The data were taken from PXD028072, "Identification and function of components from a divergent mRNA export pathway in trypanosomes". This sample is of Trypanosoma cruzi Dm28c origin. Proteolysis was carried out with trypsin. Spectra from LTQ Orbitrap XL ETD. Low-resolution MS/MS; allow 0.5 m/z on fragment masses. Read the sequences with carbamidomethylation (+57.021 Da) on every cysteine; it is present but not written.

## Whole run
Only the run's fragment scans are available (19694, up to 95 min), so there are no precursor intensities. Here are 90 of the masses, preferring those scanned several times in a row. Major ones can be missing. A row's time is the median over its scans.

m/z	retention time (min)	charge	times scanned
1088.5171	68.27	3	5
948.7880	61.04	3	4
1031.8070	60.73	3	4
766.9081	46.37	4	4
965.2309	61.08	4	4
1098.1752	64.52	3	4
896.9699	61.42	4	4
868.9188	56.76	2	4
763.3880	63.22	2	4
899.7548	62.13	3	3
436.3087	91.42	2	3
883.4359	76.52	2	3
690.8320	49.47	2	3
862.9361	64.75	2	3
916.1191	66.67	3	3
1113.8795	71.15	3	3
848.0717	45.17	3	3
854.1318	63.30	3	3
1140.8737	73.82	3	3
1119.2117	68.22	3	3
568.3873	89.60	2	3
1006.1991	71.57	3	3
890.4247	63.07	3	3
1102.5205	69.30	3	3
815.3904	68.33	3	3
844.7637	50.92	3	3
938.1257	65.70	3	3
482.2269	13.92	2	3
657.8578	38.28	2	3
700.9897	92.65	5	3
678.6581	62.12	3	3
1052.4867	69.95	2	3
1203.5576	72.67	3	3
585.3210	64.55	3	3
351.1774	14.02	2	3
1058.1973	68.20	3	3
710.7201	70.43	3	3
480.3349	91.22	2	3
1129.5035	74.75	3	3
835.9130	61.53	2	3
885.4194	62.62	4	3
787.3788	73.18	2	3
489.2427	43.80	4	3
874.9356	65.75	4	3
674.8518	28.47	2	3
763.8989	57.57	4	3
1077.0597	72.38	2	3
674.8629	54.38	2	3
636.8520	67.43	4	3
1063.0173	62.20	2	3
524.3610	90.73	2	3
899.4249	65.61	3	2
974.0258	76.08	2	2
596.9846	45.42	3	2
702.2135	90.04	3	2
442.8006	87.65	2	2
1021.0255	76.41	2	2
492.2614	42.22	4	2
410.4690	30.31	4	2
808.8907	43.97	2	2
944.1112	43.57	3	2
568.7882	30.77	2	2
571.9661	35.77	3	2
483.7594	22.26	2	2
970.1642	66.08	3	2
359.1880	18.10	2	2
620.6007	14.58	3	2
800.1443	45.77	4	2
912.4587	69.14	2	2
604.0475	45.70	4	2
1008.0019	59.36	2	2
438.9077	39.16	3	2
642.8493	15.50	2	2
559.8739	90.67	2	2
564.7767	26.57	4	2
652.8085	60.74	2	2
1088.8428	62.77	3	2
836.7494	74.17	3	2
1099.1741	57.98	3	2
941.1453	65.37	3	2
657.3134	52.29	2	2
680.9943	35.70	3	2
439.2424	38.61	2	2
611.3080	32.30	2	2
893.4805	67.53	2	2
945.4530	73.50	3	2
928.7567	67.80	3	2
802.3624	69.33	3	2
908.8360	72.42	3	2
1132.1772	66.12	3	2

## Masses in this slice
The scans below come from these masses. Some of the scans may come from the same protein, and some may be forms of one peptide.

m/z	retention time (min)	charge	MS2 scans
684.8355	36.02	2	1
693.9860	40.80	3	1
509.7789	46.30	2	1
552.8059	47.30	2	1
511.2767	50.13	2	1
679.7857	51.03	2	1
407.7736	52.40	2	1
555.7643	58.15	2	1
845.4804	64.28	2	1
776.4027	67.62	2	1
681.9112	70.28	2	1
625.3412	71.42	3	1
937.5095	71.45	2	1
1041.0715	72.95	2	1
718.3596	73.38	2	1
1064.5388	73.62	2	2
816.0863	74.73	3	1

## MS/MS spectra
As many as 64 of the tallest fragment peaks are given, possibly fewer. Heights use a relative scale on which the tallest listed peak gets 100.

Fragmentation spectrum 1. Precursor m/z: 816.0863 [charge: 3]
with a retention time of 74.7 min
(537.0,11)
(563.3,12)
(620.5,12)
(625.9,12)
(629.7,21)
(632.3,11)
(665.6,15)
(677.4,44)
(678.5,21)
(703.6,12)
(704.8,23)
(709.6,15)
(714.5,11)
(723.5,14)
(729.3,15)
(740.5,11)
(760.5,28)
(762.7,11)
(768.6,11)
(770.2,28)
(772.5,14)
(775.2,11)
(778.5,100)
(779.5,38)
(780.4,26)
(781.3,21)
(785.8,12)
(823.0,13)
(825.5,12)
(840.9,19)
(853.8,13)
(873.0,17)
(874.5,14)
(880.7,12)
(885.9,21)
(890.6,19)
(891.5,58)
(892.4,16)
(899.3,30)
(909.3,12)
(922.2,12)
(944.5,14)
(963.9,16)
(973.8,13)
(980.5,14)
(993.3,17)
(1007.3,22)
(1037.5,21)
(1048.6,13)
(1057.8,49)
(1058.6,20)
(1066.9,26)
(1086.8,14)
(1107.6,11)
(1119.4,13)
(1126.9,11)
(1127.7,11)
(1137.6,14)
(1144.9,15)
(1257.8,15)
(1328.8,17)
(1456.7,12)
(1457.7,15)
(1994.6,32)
Best candidate: GSAVTSEALNDVLAQVLTNTDATR (high)
Source protein: AP-1 complex subunit gamma (TCDM_02471, V5BW37)
Peak identities: 563.3 [y5]; 620.5 [b13-H2O++]; 629.7 [b13++]; 632.3 [b7]; 677.4 [y6]; 678.5 [y6 M+1]; 729.3 [b15++]; 778.5 [y7]; 779.5 [y7 M+1]; 874.5 [y8-NH3]; 885.9 [b18++]; 891.5 [y8]; 892.4 [y8 M+1]; 899.3 [y17-H2O++]; 993.3 [b20++]; 1007.3 [y19-H2O++]; 1057.8 [y20-H2O++]; 1066.9 [y20++]; 1127.7 [b23-H2O++ or b12-NH3]; 1257.8 [b13]; 1328.8 [b14]; 1456.7 [b15]

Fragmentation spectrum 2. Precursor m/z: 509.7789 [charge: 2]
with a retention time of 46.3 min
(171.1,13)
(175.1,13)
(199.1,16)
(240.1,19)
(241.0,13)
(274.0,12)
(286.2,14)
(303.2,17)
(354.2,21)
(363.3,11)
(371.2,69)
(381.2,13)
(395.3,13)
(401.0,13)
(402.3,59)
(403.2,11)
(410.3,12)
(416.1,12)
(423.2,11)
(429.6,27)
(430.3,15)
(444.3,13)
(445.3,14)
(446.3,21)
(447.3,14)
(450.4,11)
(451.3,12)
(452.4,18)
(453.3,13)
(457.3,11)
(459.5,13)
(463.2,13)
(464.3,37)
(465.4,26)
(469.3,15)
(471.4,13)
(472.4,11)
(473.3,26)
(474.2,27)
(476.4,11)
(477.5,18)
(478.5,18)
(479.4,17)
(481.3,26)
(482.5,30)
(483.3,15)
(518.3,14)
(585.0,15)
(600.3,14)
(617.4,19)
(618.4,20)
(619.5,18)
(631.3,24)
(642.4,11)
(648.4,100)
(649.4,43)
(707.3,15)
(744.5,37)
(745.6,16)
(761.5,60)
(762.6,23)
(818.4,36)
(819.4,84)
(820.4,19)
Best candidate: CPLFVVQR (very high)
Source protein: AB hydrolase-1 domain-containing protein (TCDM_02700, V5DMC3)
Peak identities: 175.1 [y1]; 240.1 [b2-H2O]; 303.2 [y2]; 371.2 [b3]; 381.2 [y6++]; 402.3 [y3]; 403.2 [y3 M+1]; 518.3 [b4]; 617.4 [b5]; 648.4 [y5]; 649.4 [y5 M+1]; 744.5 [y6-NH3]; 745.6 [y6-NH3 M+1]; 761.5 [y6]; 762.6 [y6 M+1]

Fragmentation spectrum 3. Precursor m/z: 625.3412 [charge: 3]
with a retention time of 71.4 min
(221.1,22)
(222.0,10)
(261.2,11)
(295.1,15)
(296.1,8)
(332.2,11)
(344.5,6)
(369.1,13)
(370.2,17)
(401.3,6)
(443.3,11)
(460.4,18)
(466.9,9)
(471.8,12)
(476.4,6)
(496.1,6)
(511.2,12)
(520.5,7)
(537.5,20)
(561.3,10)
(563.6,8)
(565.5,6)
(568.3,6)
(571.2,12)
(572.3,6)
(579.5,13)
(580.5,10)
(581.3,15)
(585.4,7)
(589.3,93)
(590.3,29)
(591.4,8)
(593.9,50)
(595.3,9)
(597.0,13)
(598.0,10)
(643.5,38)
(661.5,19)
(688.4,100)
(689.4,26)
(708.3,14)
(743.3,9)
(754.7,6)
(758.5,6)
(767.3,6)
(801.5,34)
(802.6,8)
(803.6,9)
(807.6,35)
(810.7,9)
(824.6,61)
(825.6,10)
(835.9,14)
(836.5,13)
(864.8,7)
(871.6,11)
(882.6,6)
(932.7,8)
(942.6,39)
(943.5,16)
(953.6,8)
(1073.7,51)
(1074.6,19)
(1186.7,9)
Best candidate: LLYEAAPLAMLVEQAGGK (very high)
Source protein: fructose-bisphosphatase (TCDM_05648, V5AY67)
Peak identities: 261.2 [y3]; 332.2 [y4]; 401.3 [y8++]; 460.4 [y5]; 466.9 [y9++]; 471.8 [b9++]; 537.5 [b10++]; 589.3 [y6]; 593.9 [b11++]; 661.5 [b6]; 688.4 [y7]; 689.4 [y7 M+1]; 708.3 [b13++]; 743.3 [y15++]; 758.5 [b7]; 801.5 [y8]; 802.6 [y8 M+1]; 807.6 [b15++]; 824.6 [y16++]; 835.9 [b16++]; 871.6 [b8]; 932.7 [y9]; 942.6 [b9]; 943.5 [b9 M+1]; 1073.7 [b10]; 1074.6 [b10 M+1]; 1186.7 [b11]

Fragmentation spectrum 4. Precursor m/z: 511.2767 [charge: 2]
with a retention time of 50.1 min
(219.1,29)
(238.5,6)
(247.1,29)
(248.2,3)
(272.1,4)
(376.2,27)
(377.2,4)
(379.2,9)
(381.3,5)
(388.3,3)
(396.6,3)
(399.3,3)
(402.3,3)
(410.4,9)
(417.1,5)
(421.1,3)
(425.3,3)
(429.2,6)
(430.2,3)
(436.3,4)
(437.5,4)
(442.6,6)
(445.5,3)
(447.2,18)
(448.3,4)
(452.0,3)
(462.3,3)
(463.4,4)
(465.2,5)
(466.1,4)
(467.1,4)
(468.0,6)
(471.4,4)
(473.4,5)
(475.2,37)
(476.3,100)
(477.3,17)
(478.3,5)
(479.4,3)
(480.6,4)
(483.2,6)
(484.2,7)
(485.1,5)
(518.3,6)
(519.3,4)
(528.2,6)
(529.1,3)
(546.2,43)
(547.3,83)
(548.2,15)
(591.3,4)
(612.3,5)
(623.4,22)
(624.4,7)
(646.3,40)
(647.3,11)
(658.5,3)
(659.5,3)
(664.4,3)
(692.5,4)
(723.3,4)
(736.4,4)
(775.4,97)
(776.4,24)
Best candidate: FVEVAPFGR (very high)
Source protein: Putative 3-oxo-5-alpha-steroid 4-dehydrogenase (C4B63_16g13, A0A2V2VL89)
Peak identities: 219.1 [a2]; 247.1 [b2]; 376.2 [b3]; 377.2 [b3 M+1]; 379.2 [y3]; 475.2 [b4]; 476.3 [y4]; 477.3 [y4 M+1]; 528.2 [b5-H2O]; 546.2 [b5]; 547.3 [y5]; 548.2 [y5 M+1]; 646.3 [y6]; 647.3 [y6 M+1]; 775.4 [y7]; 776.4 [y7 M+1]

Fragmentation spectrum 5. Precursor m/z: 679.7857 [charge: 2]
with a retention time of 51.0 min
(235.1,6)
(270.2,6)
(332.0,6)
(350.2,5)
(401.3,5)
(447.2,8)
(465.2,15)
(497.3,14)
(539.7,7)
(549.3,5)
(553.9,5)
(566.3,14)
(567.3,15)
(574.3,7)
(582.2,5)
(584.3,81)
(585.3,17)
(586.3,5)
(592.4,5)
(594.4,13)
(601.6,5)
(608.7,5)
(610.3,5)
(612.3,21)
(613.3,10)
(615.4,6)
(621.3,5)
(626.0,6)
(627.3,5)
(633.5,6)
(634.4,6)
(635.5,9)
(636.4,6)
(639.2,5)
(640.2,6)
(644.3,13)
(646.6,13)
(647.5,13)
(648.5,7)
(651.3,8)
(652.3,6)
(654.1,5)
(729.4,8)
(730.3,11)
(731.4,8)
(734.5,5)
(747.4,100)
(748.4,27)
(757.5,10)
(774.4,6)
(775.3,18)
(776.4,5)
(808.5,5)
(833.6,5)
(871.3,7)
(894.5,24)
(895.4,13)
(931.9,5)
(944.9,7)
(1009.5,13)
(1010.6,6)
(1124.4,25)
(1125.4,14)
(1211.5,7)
Best candidate: FSDDFYSNLNH (very high)
Source protein: AB hydrolase-1 domain-containing protein (TCDM_02700, V5DMC3)
Peak identities: 235.1 [b2]; 270.2 [y2]; 350.2 [b3]; 447.2 [b4-H2O]; 465.2 [b4]; 497.3 [y4]; 566.3 [y5-H2O]; 567.3 [y5-NH3]; 584.3 [y5]; 585.3 [y5 M+1]; 612.3 [b5]; 613.3 [b5 M+1]; 729.4 [y6-H2O]; 730.3 [y6-NH3]; 747.4 [y6]; 748.4 [y6 M+1]; 775.3 [b6]; 776.4 [b6 M+1]; 894.5 [y7]; 895.4 [y7 M+1]; 1009.5 [y8]; 1010.6 [y8 M+1]; 1124.4 [y9]; 1125.4 [y9 M+1]; 1211.5 [y10]

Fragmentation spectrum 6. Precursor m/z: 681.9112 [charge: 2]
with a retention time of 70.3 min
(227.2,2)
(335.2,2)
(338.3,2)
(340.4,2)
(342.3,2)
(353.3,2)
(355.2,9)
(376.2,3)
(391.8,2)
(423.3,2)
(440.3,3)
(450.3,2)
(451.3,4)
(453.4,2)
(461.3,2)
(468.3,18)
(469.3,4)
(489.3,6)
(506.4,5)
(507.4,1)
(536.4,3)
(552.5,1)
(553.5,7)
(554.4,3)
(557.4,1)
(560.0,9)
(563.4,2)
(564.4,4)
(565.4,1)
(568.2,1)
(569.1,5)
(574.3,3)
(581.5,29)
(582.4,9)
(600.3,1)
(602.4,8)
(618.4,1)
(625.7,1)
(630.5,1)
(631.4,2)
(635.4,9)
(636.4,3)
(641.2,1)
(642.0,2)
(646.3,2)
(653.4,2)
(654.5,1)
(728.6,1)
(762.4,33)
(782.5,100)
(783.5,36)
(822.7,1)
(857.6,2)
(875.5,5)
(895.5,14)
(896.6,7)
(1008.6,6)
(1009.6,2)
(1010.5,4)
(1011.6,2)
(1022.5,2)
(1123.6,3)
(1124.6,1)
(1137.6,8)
Best candidate: LLQLIPSFIYR (very high)
Source protein: AB hydrolase-1 domain-containing protein (TCDM_02700, V5DMC3)
Peak identities: 227.2 [b2]; 355.2 [b3]; 440.3 [a4]; 450.3 [b4-H2O]; 468.3 [b4]; 469.3 [b4 M+1]; 553.5 [a5]; 560.0 [y9-H2O++]; 563.4 [b5-H2O]; 564.4 [b5-NH3]; 565.4 [b5-NH3 M+1]; 581.5 [b5]; 582.4 [b5 M+1]; 782.5 [y6]; 783.5 [y6 M+1]; 895.5 [y7]; 896.6 [y7 M+1]

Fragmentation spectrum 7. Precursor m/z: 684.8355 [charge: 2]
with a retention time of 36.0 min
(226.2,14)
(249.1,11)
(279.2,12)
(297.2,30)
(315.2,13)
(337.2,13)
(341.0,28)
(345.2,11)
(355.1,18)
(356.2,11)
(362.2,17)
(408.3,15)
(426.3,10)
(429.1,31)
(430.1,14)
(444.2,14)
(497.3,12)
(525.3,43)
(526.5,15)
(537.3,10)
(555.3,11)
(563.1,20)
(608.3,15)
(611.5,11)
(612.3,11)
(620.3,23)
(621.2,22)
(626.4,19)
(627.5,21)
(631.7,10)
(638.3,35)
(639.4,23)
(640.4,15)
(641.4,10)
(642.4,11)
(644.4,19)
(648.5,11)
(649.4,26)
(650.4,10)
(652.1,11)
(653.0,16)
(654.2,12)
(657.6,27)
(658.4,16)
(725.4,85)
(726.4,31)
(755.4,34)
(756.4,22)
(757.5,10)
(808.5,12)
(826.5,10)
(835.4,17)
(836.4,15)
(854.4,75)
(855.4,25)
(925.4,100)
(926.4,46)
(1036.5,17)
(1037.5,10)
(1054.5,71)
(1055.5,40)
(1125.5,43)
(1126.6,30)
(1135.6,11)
Best candidate: not identified

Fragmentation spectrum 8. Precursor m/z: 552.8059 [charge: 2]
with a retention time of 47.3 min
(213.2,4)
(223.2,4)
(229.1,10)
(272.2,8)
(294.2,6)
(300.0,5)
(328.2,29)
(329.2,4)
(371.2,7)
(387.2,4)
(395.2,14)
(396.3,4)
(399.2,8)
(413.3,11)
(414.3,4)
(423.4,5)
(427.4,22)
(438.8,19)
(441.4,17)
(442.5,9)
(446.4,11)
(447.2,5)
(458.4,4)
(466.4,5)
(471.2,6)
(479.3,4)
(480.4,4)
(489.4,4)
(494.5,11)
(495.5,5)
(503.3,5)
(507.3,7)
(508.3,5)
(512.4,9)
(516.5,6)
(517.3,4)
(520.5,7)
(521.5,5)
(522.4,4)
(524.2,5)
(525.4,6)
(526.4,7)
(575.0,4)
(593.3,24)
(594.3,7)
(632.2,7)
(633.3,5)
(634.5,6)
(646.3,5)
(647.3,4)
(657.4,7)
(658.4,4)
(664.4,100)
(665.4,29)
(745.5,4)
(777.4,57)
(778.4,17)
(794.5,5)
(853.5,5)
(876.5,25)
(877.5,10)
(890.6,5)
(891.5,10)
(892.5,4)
Best candidate: LDVIANNAFK (very high)
Source protein: fructose-bisphosphatase (TCDM_05648, V5AY67)
Peak identities: 229.1 [b2]; 294.2 [y2]; 328.2 [b3]; 413.3 [a4]; 438.8 [y8++]; 441.4 [b4]; 479.3 [y4]; 512.4 [b5]; 593.3 [y5]; 594.3 [y5 M+1]; 664.4 [y6]; 665.4 [y6 M+1]; 777.4 [y7]; 778.4 [y7 M+1]; 794.5 [b8-NH3]; 876.5 [y8]; 877.5 [y8 M+1]

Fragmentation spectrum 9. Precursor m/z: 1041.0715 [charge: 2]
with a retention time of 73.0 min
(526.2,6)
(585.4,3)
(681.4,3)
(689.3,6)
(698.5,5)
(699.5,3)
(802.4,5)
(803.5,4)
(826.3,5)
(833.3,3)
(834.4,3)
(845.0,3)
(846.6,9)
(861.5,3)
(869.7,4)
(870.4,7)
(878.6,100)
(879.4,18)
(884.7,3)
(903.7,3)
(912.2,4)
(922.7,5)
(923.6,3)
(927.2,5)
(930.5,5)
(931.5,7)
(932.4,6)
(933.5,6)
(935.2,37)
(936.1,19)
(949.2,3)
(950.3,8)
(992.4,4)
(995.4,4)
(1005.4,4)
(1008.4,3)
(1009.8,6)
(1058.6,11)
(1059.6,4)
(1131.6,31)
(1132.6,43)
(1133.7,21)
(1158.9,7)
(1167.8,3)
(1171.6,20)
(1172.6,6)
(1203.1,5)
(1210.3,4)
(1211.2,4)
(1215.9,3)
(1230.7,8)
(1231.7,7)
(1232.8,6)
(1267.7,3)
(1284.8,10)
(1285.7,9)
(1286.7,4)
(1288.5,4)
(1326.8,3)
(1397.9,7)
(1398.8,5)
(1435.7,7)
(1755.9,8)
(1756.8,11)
Best candidate: LVIPNM[Oxidation]LLLQQLYDTYK (very high)
Source protein: AB hydrolase-1 domain-containing protein (TCDM_02700, V5DMC3)
Peak identities: 526.2 [y4]; 689.3 [y5]; 802.4 [y6]; 878.6 [y14++]; 930.5 [y7]; 935.2 [y15++]; 1058.6 [y8]; 1059.6 [y8 M+1]; 1171.6 [y9]; 1172.6 [y9 M+1]; 1267.7 [y10-NH3]; 1284.8 [y10]; 1285.7 [y10 M+1]; 1397.9 [y11]; 1398.8 [y11 M+1]; 1755.9 [y14]

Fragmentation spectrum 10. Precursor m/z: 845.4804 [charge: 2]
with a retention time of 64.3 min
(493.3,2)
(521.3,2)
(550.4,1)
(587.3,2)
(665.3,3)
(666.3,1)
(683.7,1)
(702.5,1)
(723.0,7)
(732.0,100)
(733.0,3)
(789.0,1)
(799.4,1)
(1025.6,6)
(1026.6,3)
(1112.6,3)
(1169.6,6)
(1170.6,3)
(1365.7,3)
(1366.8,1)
Best candidate: GGLPPVGSPLLDEAVLR (very high)
Source protein: NAD-dependent epimerase/dehydratase domain-containing protein (ECC02_006508, A0A7J6Y2G4)
Peak identities: 521.3 [b6]; 587.3 [y5]; 665.3 [b8]; 666.3 [b8 M+1]; 723.0 [y14-H2O++]; 732.0 [y14++]; 1025.6 [y9]; 1026.6 [y9 M+1]; 1112.6 [y10]; 1169.6 [y11]; 1170.6 [y11 M+1]; 1365.7 [y13]; 1366.8 [y13 M+1]

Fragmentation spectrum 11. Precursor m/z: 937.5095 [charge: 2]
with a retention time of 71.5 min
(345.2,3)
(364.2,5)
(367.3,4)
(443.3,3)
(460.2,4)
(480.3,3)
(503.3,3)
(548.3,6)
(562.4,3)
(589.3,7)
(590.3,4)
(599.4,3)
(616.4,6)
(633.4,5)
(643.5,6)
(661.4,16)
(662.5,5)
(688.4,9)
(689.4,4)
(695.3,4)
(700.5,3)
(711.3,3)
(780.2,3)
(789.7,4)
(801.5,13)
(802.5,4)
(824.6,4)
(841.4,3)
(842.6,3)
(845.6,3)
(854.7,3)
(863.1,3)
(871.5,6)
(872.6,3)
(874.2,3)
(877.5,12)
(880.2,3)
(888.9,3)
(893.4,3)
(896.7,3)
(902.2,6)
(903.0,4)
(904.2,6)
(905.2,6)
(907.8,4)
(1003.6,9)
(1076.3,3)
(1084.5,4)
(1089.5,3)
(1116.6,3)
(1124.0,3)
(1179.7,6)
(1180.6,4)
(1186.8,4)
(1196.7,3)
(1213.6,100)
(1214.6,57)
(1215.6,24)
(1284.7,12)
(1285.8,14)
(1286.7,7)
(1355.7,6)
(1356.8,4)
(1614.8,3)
The same neutral mass as scan 3, at another charge and at about the same time. The peaks in common include scan 3's b6, b8, b11, y5, y6, y7, y8 and y16++.
Best candidate: LLYEAAPLAMLVEQAGGK (very high)
Source protein: fructose-bisphosphatase (TCDM_05648, V5AY67)
Peak identities: 443.3 [y5-NH3]; 460.2 [y5]; 562.4 [a5]; 589.3 [y6]; 590.3 [b5]; 633.4 [a6]; 661.4 [b6]; 662.5 [b6 M+1]; 688.4 [y7]; 689.4 [y7 M+1]; 801.5 [y8]; 802.5 [y8 M+1]; 824.6 [y16++]; 871.5 [b8]; 872.6 [b8 M+1]; 1003.6 [y10]; 1116.6 [y11]; 1186.8 [b11]; 1196.7 [y12-NH3]; 1213.6 [y12]; 1214.6 [y12 M+1]; 1284.7 [y13]; 1285.8 [b12]; 1286.7 [b12 M+1]; 1355.7 [y14]; 1356.8 [y14 M+1]

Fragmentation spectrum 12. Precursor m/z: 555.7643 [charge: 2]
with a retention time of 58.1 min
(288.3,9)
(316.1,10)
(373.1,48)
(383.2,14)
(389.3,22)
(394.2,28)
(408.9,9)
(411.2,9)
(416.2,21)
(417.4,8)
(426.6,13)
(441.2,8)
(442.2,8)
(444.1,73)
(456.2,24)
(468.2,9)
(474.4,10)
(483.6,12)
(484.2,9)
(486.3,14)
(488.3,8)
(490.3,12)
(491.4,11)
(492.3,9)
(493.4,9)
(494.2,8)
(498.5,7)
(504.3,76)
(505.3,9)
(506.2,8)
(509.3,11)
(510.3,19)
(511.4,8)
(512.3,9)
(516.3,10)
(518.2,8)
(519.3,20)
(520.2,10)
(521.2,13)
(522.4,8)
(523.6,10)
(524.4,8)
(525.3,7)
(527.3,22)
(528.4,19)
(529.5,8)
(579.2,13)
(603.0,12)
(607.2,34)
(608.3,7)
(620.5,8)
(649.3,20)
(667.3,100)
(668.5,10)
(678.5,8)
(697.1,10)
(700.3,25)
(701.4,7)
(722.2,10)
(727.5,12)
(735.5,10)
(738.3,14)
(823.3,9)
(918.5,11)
Best candidate: [Gln->pyro-Glu]-QFGGAYDTLR (very high)
Source protein: Putative 3-oxo-5-alpha-steroid 4-dehydrogenase (C4B63_16g13, A0A2V2VL89)
Peak identities: 288.3 [y2]; 316.1 [b3]; 373.1 [b4]; 389.3 [y3]; 444.1 [b5]; 486.3 [y4-H2O]; 504.3 [y4]; 505.3 [y4 M+1]; 607.2 [b6]; 608.3 [b6 M+1]; 649.3 [y5-H2O]; 667.3 [y5]; 668.5 [y5 M+1]; 738.3 [y6]; 823.3 [b8]; 918.5 [b9-H2O]

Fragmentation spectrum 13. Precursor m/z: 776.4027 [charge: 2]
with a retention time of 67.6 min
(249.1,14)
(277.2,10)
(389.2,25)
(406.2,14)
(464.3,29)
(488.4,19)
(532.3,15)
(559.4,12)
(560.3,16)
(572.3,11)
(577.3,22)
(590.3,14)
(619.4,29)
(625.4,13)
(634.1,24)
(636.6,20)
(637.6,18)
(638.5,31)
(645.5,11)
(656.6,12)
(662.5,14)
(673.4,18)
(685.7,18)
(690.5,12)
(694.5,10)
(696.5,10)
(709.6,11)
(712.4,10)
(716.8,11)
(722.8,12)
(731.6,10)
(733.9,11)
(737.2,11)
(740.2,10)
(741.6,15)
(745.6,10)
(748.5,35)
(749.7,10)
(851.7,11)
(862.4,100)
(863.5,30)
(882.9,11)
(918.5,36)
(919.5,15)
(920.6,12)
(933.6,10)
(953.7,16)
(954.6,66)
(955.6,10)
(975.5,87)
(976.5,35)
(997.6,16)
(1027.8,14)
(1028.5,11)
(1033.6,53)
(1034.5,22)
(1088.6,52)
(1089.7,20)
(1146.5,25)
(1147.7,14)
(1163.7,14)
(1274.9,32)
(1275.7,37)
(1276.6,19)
Best candidate: YNWLLNEMVLTR (very high)
Source protein: AB hydrolase-1 domain-containing protein (TCDM_02700, V5DMC3)
Peak identities: 389.2 [y3]; 464.3 [b3]; 488.4 [y4 or y8++]; 559.4 [b4-H2O]; 560.3 [b4-NH3]; 577.3 [b4]; 619.4 [y5]; 673.4 [b5-NH3]; 748.5 [y6]; 749.7 [y6 M+1]; 862.4 [y7]; 863.5 [y7 M+1]; 933.6 [b7]; 975.5 [y8]; 976.5 [y8 M+1]; 1088.6 [y9]; 1089.7 [y9 M+1]; 1146.5 [b9-NH3]; 1147.7 [b9-NH3 M+1]; 1163.7 [b9]; 1274.9 [y10]

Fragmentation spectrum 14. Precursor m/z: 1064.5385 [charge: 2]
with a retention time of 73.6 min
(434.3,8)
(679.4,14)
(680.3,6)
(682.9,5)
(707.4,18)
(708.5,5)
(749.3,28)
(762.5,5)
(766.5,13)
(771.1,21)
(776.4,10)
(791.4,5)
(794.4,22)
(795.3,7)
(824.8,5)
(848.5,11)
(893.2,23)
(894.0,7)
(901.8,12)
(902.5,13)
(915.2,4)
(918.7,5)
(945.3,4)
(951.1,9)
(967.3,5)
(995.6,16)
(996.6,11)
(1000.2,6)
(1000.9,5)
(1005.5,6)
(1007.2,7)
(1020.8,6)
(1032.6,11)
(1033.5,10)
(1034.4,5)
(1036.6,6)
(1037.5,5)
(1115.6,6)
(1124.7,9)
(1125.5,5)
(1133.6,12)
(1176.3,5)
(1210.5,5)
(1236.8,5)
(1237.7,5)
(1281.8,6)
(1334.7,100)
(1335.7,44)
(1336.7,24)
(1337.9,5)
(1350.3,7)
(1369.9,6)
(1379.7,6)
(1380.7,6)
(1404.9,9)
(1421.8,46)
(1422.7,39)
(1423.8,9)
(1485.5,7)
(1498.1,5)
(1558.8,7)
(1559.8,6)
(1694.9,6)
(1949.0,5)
Best candidate: [Gln->pyro-Glu]-QITPFHSPLEFVSLDATSR (very high)
Source protein: NAD-dependent epimerase/dehydratase domain-containing protein (ECC02_006508, A0A7J6Y2G4)
Peak identities: 434.3 [y4]; 679.4 [a6]; 707.4 [b6]; 708.5 [b6 M+1]; 749.3 [y7]; 766.5 [a7]; 771.1 [y14-H2O++]; 776.4 [b7-H2O]; 794.4 [b7]; 795.3 [b7 M+1]; 848.5 [y8]; 893.2 [y16-H2O++]; 901.8 [y16++]; 995.6 [y9]; 996.6 [y9 M+1]; 1115.6 [b10-H2O]; 1124.7 [y10]; 1125.5 [y10 M+1]; 1133.6 [b10]; 1334.7 [y12]; 1335.7 [y12 M+1]; 1379.7 [b12]; 1380.7 [b12 M+1]; 1421.8 [y13]; 1422.7 [y13 M+1]; 1558.8 [y14]; 1559.8 [y14 M+1]; 1694.9 [b15]

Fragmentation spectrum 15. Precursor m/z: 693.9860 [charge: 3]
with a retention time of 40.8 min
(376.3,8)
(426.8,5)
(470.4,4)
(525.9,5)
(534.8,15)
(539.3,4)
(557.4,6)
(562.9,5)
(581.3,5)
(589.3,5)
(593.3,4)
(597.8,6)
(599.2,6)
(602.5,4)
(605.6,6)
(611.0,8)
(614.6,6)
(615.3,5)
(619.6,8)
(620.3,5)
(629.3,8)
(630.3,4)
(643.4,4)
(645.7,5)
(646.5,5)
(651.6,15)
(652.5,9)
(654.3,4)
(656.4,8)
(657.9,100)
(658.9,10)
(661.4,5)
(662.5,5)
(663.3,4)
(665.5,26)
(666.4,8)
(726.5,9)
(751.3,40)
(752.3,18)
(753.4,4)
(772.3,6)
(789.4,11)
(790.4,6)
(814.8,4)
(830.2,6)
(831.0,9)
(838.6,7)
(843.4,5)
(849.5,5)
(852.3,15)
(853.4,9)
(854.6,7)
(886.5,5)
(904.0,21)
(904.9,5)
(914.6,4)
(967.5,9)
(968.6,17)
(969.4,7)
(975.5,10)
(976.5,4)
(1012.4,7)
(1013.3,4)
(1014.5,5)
Best candidate: GSEFAHPQITCTPDQYTK (very high)
Source protein: AB hydrolase-1 domain-containing protein (TCDM_02700, V5DMC3)
Peak identities: 376.3 [y6++]; 534.8 [b10++]; 539.3 [y4]; 629.3 [b6]; 630.3 [b6 M+1]; 654.3 [y5]; 656.4 [b12-H2O++]; 665.5 [b12++]; 726.5 [y12++]; 751.3 [y6]; 752.3 [y6 M+1]; 852.3 [y7]; 853.4 [y7 M+1]; 904.0 [y15++]; 967.5 [b9 or b17++]; 968.6 [y16++]

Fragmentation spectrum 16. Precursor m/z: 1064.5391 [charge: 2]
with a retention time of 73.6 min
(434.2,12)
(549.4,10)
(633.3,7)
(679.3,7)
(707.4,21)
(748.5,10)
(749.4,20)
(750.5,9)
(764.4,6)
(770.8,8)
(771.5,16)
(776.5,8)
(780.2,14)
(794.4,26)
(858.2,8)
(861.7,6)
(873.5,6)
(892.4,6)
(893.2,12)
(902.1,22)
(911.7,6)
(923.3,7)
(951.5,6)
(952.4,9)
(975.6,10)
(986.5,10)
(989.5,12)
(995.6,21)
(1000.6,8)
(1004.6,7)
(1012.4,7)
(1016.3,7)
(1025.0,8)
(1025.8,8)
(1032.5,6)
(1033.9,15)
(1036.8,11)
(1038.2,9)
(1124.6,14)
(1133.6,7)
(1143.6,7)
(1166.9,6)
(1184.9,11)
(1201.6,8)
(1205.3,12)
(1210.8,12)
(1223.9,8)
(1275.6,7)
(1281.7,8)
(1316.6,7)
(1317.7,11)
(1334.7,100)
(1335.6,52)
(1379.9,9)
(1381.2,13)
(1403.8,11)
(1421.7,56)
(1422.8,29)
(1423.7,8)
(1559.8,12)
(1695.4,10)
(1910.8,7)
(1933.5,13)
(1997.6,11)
Same precursor as scan 14 and at about the same time. Recurring here: that scan's b10, y4, y7, y9, y10, y12, y13 and y16++.
Best candidate: [Gln->pyro-Glu]-QITPFHSPLEFVSLDATSR (very high)
Source protein: NAD-dependent epimerase/dehydratase domain-containing protein (ECC02_006508, A0A7J6Y2G4)
Peak identities: 434.2 [y4]; 549.4 [y5]; 679.3 [a6]; 707.4 [b6]; 749.4 [y7]; 750.5 [y7 M+1]; 770.8 [y14-H2O++]; 776.5 [b7-H2O]; 780.2 [y14++]; 794.4 [b7]; 873.5 [b8-H2O]; 902.1 [y16++]; 952.4 [y17++]; 986.5 [b9-H2O]; 995.6 [y9]; 1004.6 [b9]; 1124.6 [y10]; 1133.6 [b10]; 1316.6 [y12-H2O]; 1317.7 [y12-NH3]; 1334.7 [y12]; 1335.6 [y12 M+1]; 1403.8 [y13-H2O]; 1421.7 [y13]; 1422.8 [y13 M+1]

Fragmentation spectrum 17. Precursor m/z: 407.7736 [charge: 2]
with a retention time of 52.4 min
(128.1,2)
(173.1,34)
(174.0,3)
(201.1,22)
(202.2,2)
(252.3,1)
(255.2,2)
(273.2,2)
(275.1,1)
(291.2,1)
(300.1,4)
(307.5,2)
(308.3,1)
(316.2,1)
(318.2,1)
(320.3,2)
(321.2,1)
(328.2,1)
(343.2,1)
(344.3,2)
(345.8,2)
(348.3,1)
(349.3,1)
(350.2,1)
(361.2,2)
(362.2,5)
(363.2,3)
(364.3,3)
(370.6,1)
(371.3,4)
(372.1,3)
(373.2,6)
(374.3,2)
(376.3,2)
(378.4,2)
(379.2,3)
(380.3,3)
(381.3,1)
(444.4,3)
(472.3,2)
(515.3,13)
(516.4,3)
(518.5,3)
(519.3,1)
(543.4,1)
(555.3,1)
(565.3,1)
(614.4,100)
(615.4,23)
Best candidate: SIVAALLK (very high)
Source protein: AB hydrolase-1 domain-containing protein (TCDM_02700, V5DMC3)
Peak identities: 173.1 [a2]; 201.1 [b2]; 300.1 [b3]; 371.3 [b4]; 373.2 [y3]; 374.3 [y3 M+1]; 444.4 [y4]; 515.3 [y5]; 516.4 [y5 M+1]; 614.4 [y6]; 615.4 [y6 M+1]

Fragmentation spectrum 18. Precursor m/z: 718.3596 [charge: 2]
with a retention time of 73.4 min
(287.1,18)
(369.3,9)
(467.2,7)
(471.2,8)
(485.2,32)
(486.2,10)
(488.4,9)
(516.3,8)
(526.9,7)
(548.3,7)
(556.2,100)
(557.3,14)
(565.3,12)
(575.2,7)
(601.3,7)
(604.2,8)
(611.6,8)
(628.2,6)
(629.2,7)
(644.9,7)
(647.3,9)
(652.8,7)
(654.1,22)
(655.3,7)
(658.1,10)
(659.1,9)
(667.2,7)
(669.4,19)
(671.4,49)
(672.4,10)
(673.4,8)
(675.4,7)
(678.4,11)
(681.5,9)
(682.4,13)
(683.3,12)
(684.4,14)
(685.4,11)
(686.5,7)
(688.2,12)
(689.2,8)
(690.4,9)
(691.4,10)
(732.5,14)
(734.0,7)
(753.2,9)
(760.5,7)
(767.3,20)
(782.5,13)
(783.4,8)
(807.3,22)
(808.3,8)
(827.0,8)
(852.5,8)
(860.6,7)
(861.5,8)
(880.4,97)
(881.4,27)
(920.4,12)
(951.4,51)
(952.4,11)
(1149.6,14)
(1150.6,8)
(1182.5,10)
Best candidate: EVFDYLLAPTPGN (high)
Source protein: Uncharacterized protein (TCDM_10048, V5BD08)
Peak identities: 287.1 [y3]; 467.2 [y5-H2O]; 485.2 [y5]; 486.2 [y5 M+1]; 556.2 [y6]; 557.3 [y6 M+1]; 669.4 [y7]; 767.3 [b6]; 782.5 [y8]; 783.4 [y8 M+1]; 880.4 [b7]; 881.4 [b7 M+1]; 951.4 [b8]; 952.4 [b8 M+1]; 1149.6 [b10]; 1150.6 [b10 M+1]

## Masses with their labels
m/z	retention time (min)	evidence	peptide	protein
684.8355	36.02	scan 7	unlabelled	-
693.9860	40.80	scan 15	GSEFAHPQITCTPDQYTK	AB hydrolase-1 domain-containing protein (V5DMC3)
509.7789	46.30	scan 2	CPLFVVQR	AB hydrolase-1 domain-containing protein (V5DMC3)
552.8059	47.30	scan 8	LDVIANNAFK	fructose-bisphosphatase (V5AY67)
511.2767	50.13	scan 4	FVEVAPFGR	Putative 3-oxo-5-alpha-steroid 4-dehydrogenase (A0A2V2VL89)
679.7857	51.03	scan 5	FSDDFYSNLNH	AB hydrolase-1 domain-containing protein (V5DMC3)
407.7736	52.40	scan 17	SIVAALLK	AB hydrolase-1 domain-containing protein (V5DMC3)
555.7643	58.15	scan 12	[Gln->pyro-Glu]-QFGGAYDTLR	Putative 3-oxo-5-alpha-steroid 4-dehydrogenase (A0A2V2VL89)
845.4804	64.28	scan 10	GGLPPVGSPLLDEAVLR	NAD-dependent epimerase/dehydratase domain-containing protein (A0A7J6Y2G4)
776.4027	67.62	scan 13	YNWLLNEMVLTR	AB hydrolase-1 domain-containing protein (V5DMC3)
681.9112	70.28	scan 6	LLQLIPSFIYR	AB hydrolase-1 domain-containing protein (V5DMC3)
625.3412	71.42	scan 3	LLYEAAPLAMLVEQAGGK	fructose-bisphosphatase (V5AY67)
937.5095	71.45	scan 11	LLYEAAPLAMLVEQAGGK	fructose-bisphosphatase (V5AY67)
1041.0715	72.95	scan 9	LVIPNM[Oxidation]LLLQQLYDTYK	AB hydrolase-1 domain-containing protein (V5DMC3)
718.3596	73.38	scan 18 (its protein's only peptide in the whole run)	EVFDYLLAPTPGN	Uncharacterized protein (V5BD08) (rests on one peptide)
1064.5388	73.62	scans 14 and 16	[Gln->pyro-Glu]-QITPFHSPLEFVSLDATSR	NAD-dependent epimerase/dehydratase domain-containing protein (A0A7J6Y2G4)
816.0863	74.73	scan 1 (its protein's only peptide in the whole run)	GSAVTSEALNDVLAQVLTNTDATR	AP-1 complex subunit gamma (V5BW37) (rests on one peptide)

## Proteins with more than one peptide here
- Scans 2, 5, 6, 9, 13, 15 and 17: 7 peptides of AB hydrolase-1 domain-containing protein (TCDM_02700, V5DMC3). These scans cover residues 119-136, 294-301, 314-324, 351-370, 387-403 and 577-587 of its 587 residues.
- Scans 3, 8 and 11: 2 peptides of fructose-bisphosphatase (TCDM_05648, V5AY67). These scans cover residues 72-81 and 279-296 of its 344 residues.
- Scans 4 and 12: 2 peptides of Putative 3-oxo-5-alpha-steroid 4-dehydrogenase (C4B63_16g13, A0A2V2VL89). These scans cover residues 66-74 and 320-329 of its 338 residues.
- Scans 10, 14 and 16: 2 peptides of NAD-dependent epimerase/dehydratase domain-containing protein (ECC02_006508, A0A7J6Y2G4). These scans cover residues 36-52 and 71-89 of its 282 residues.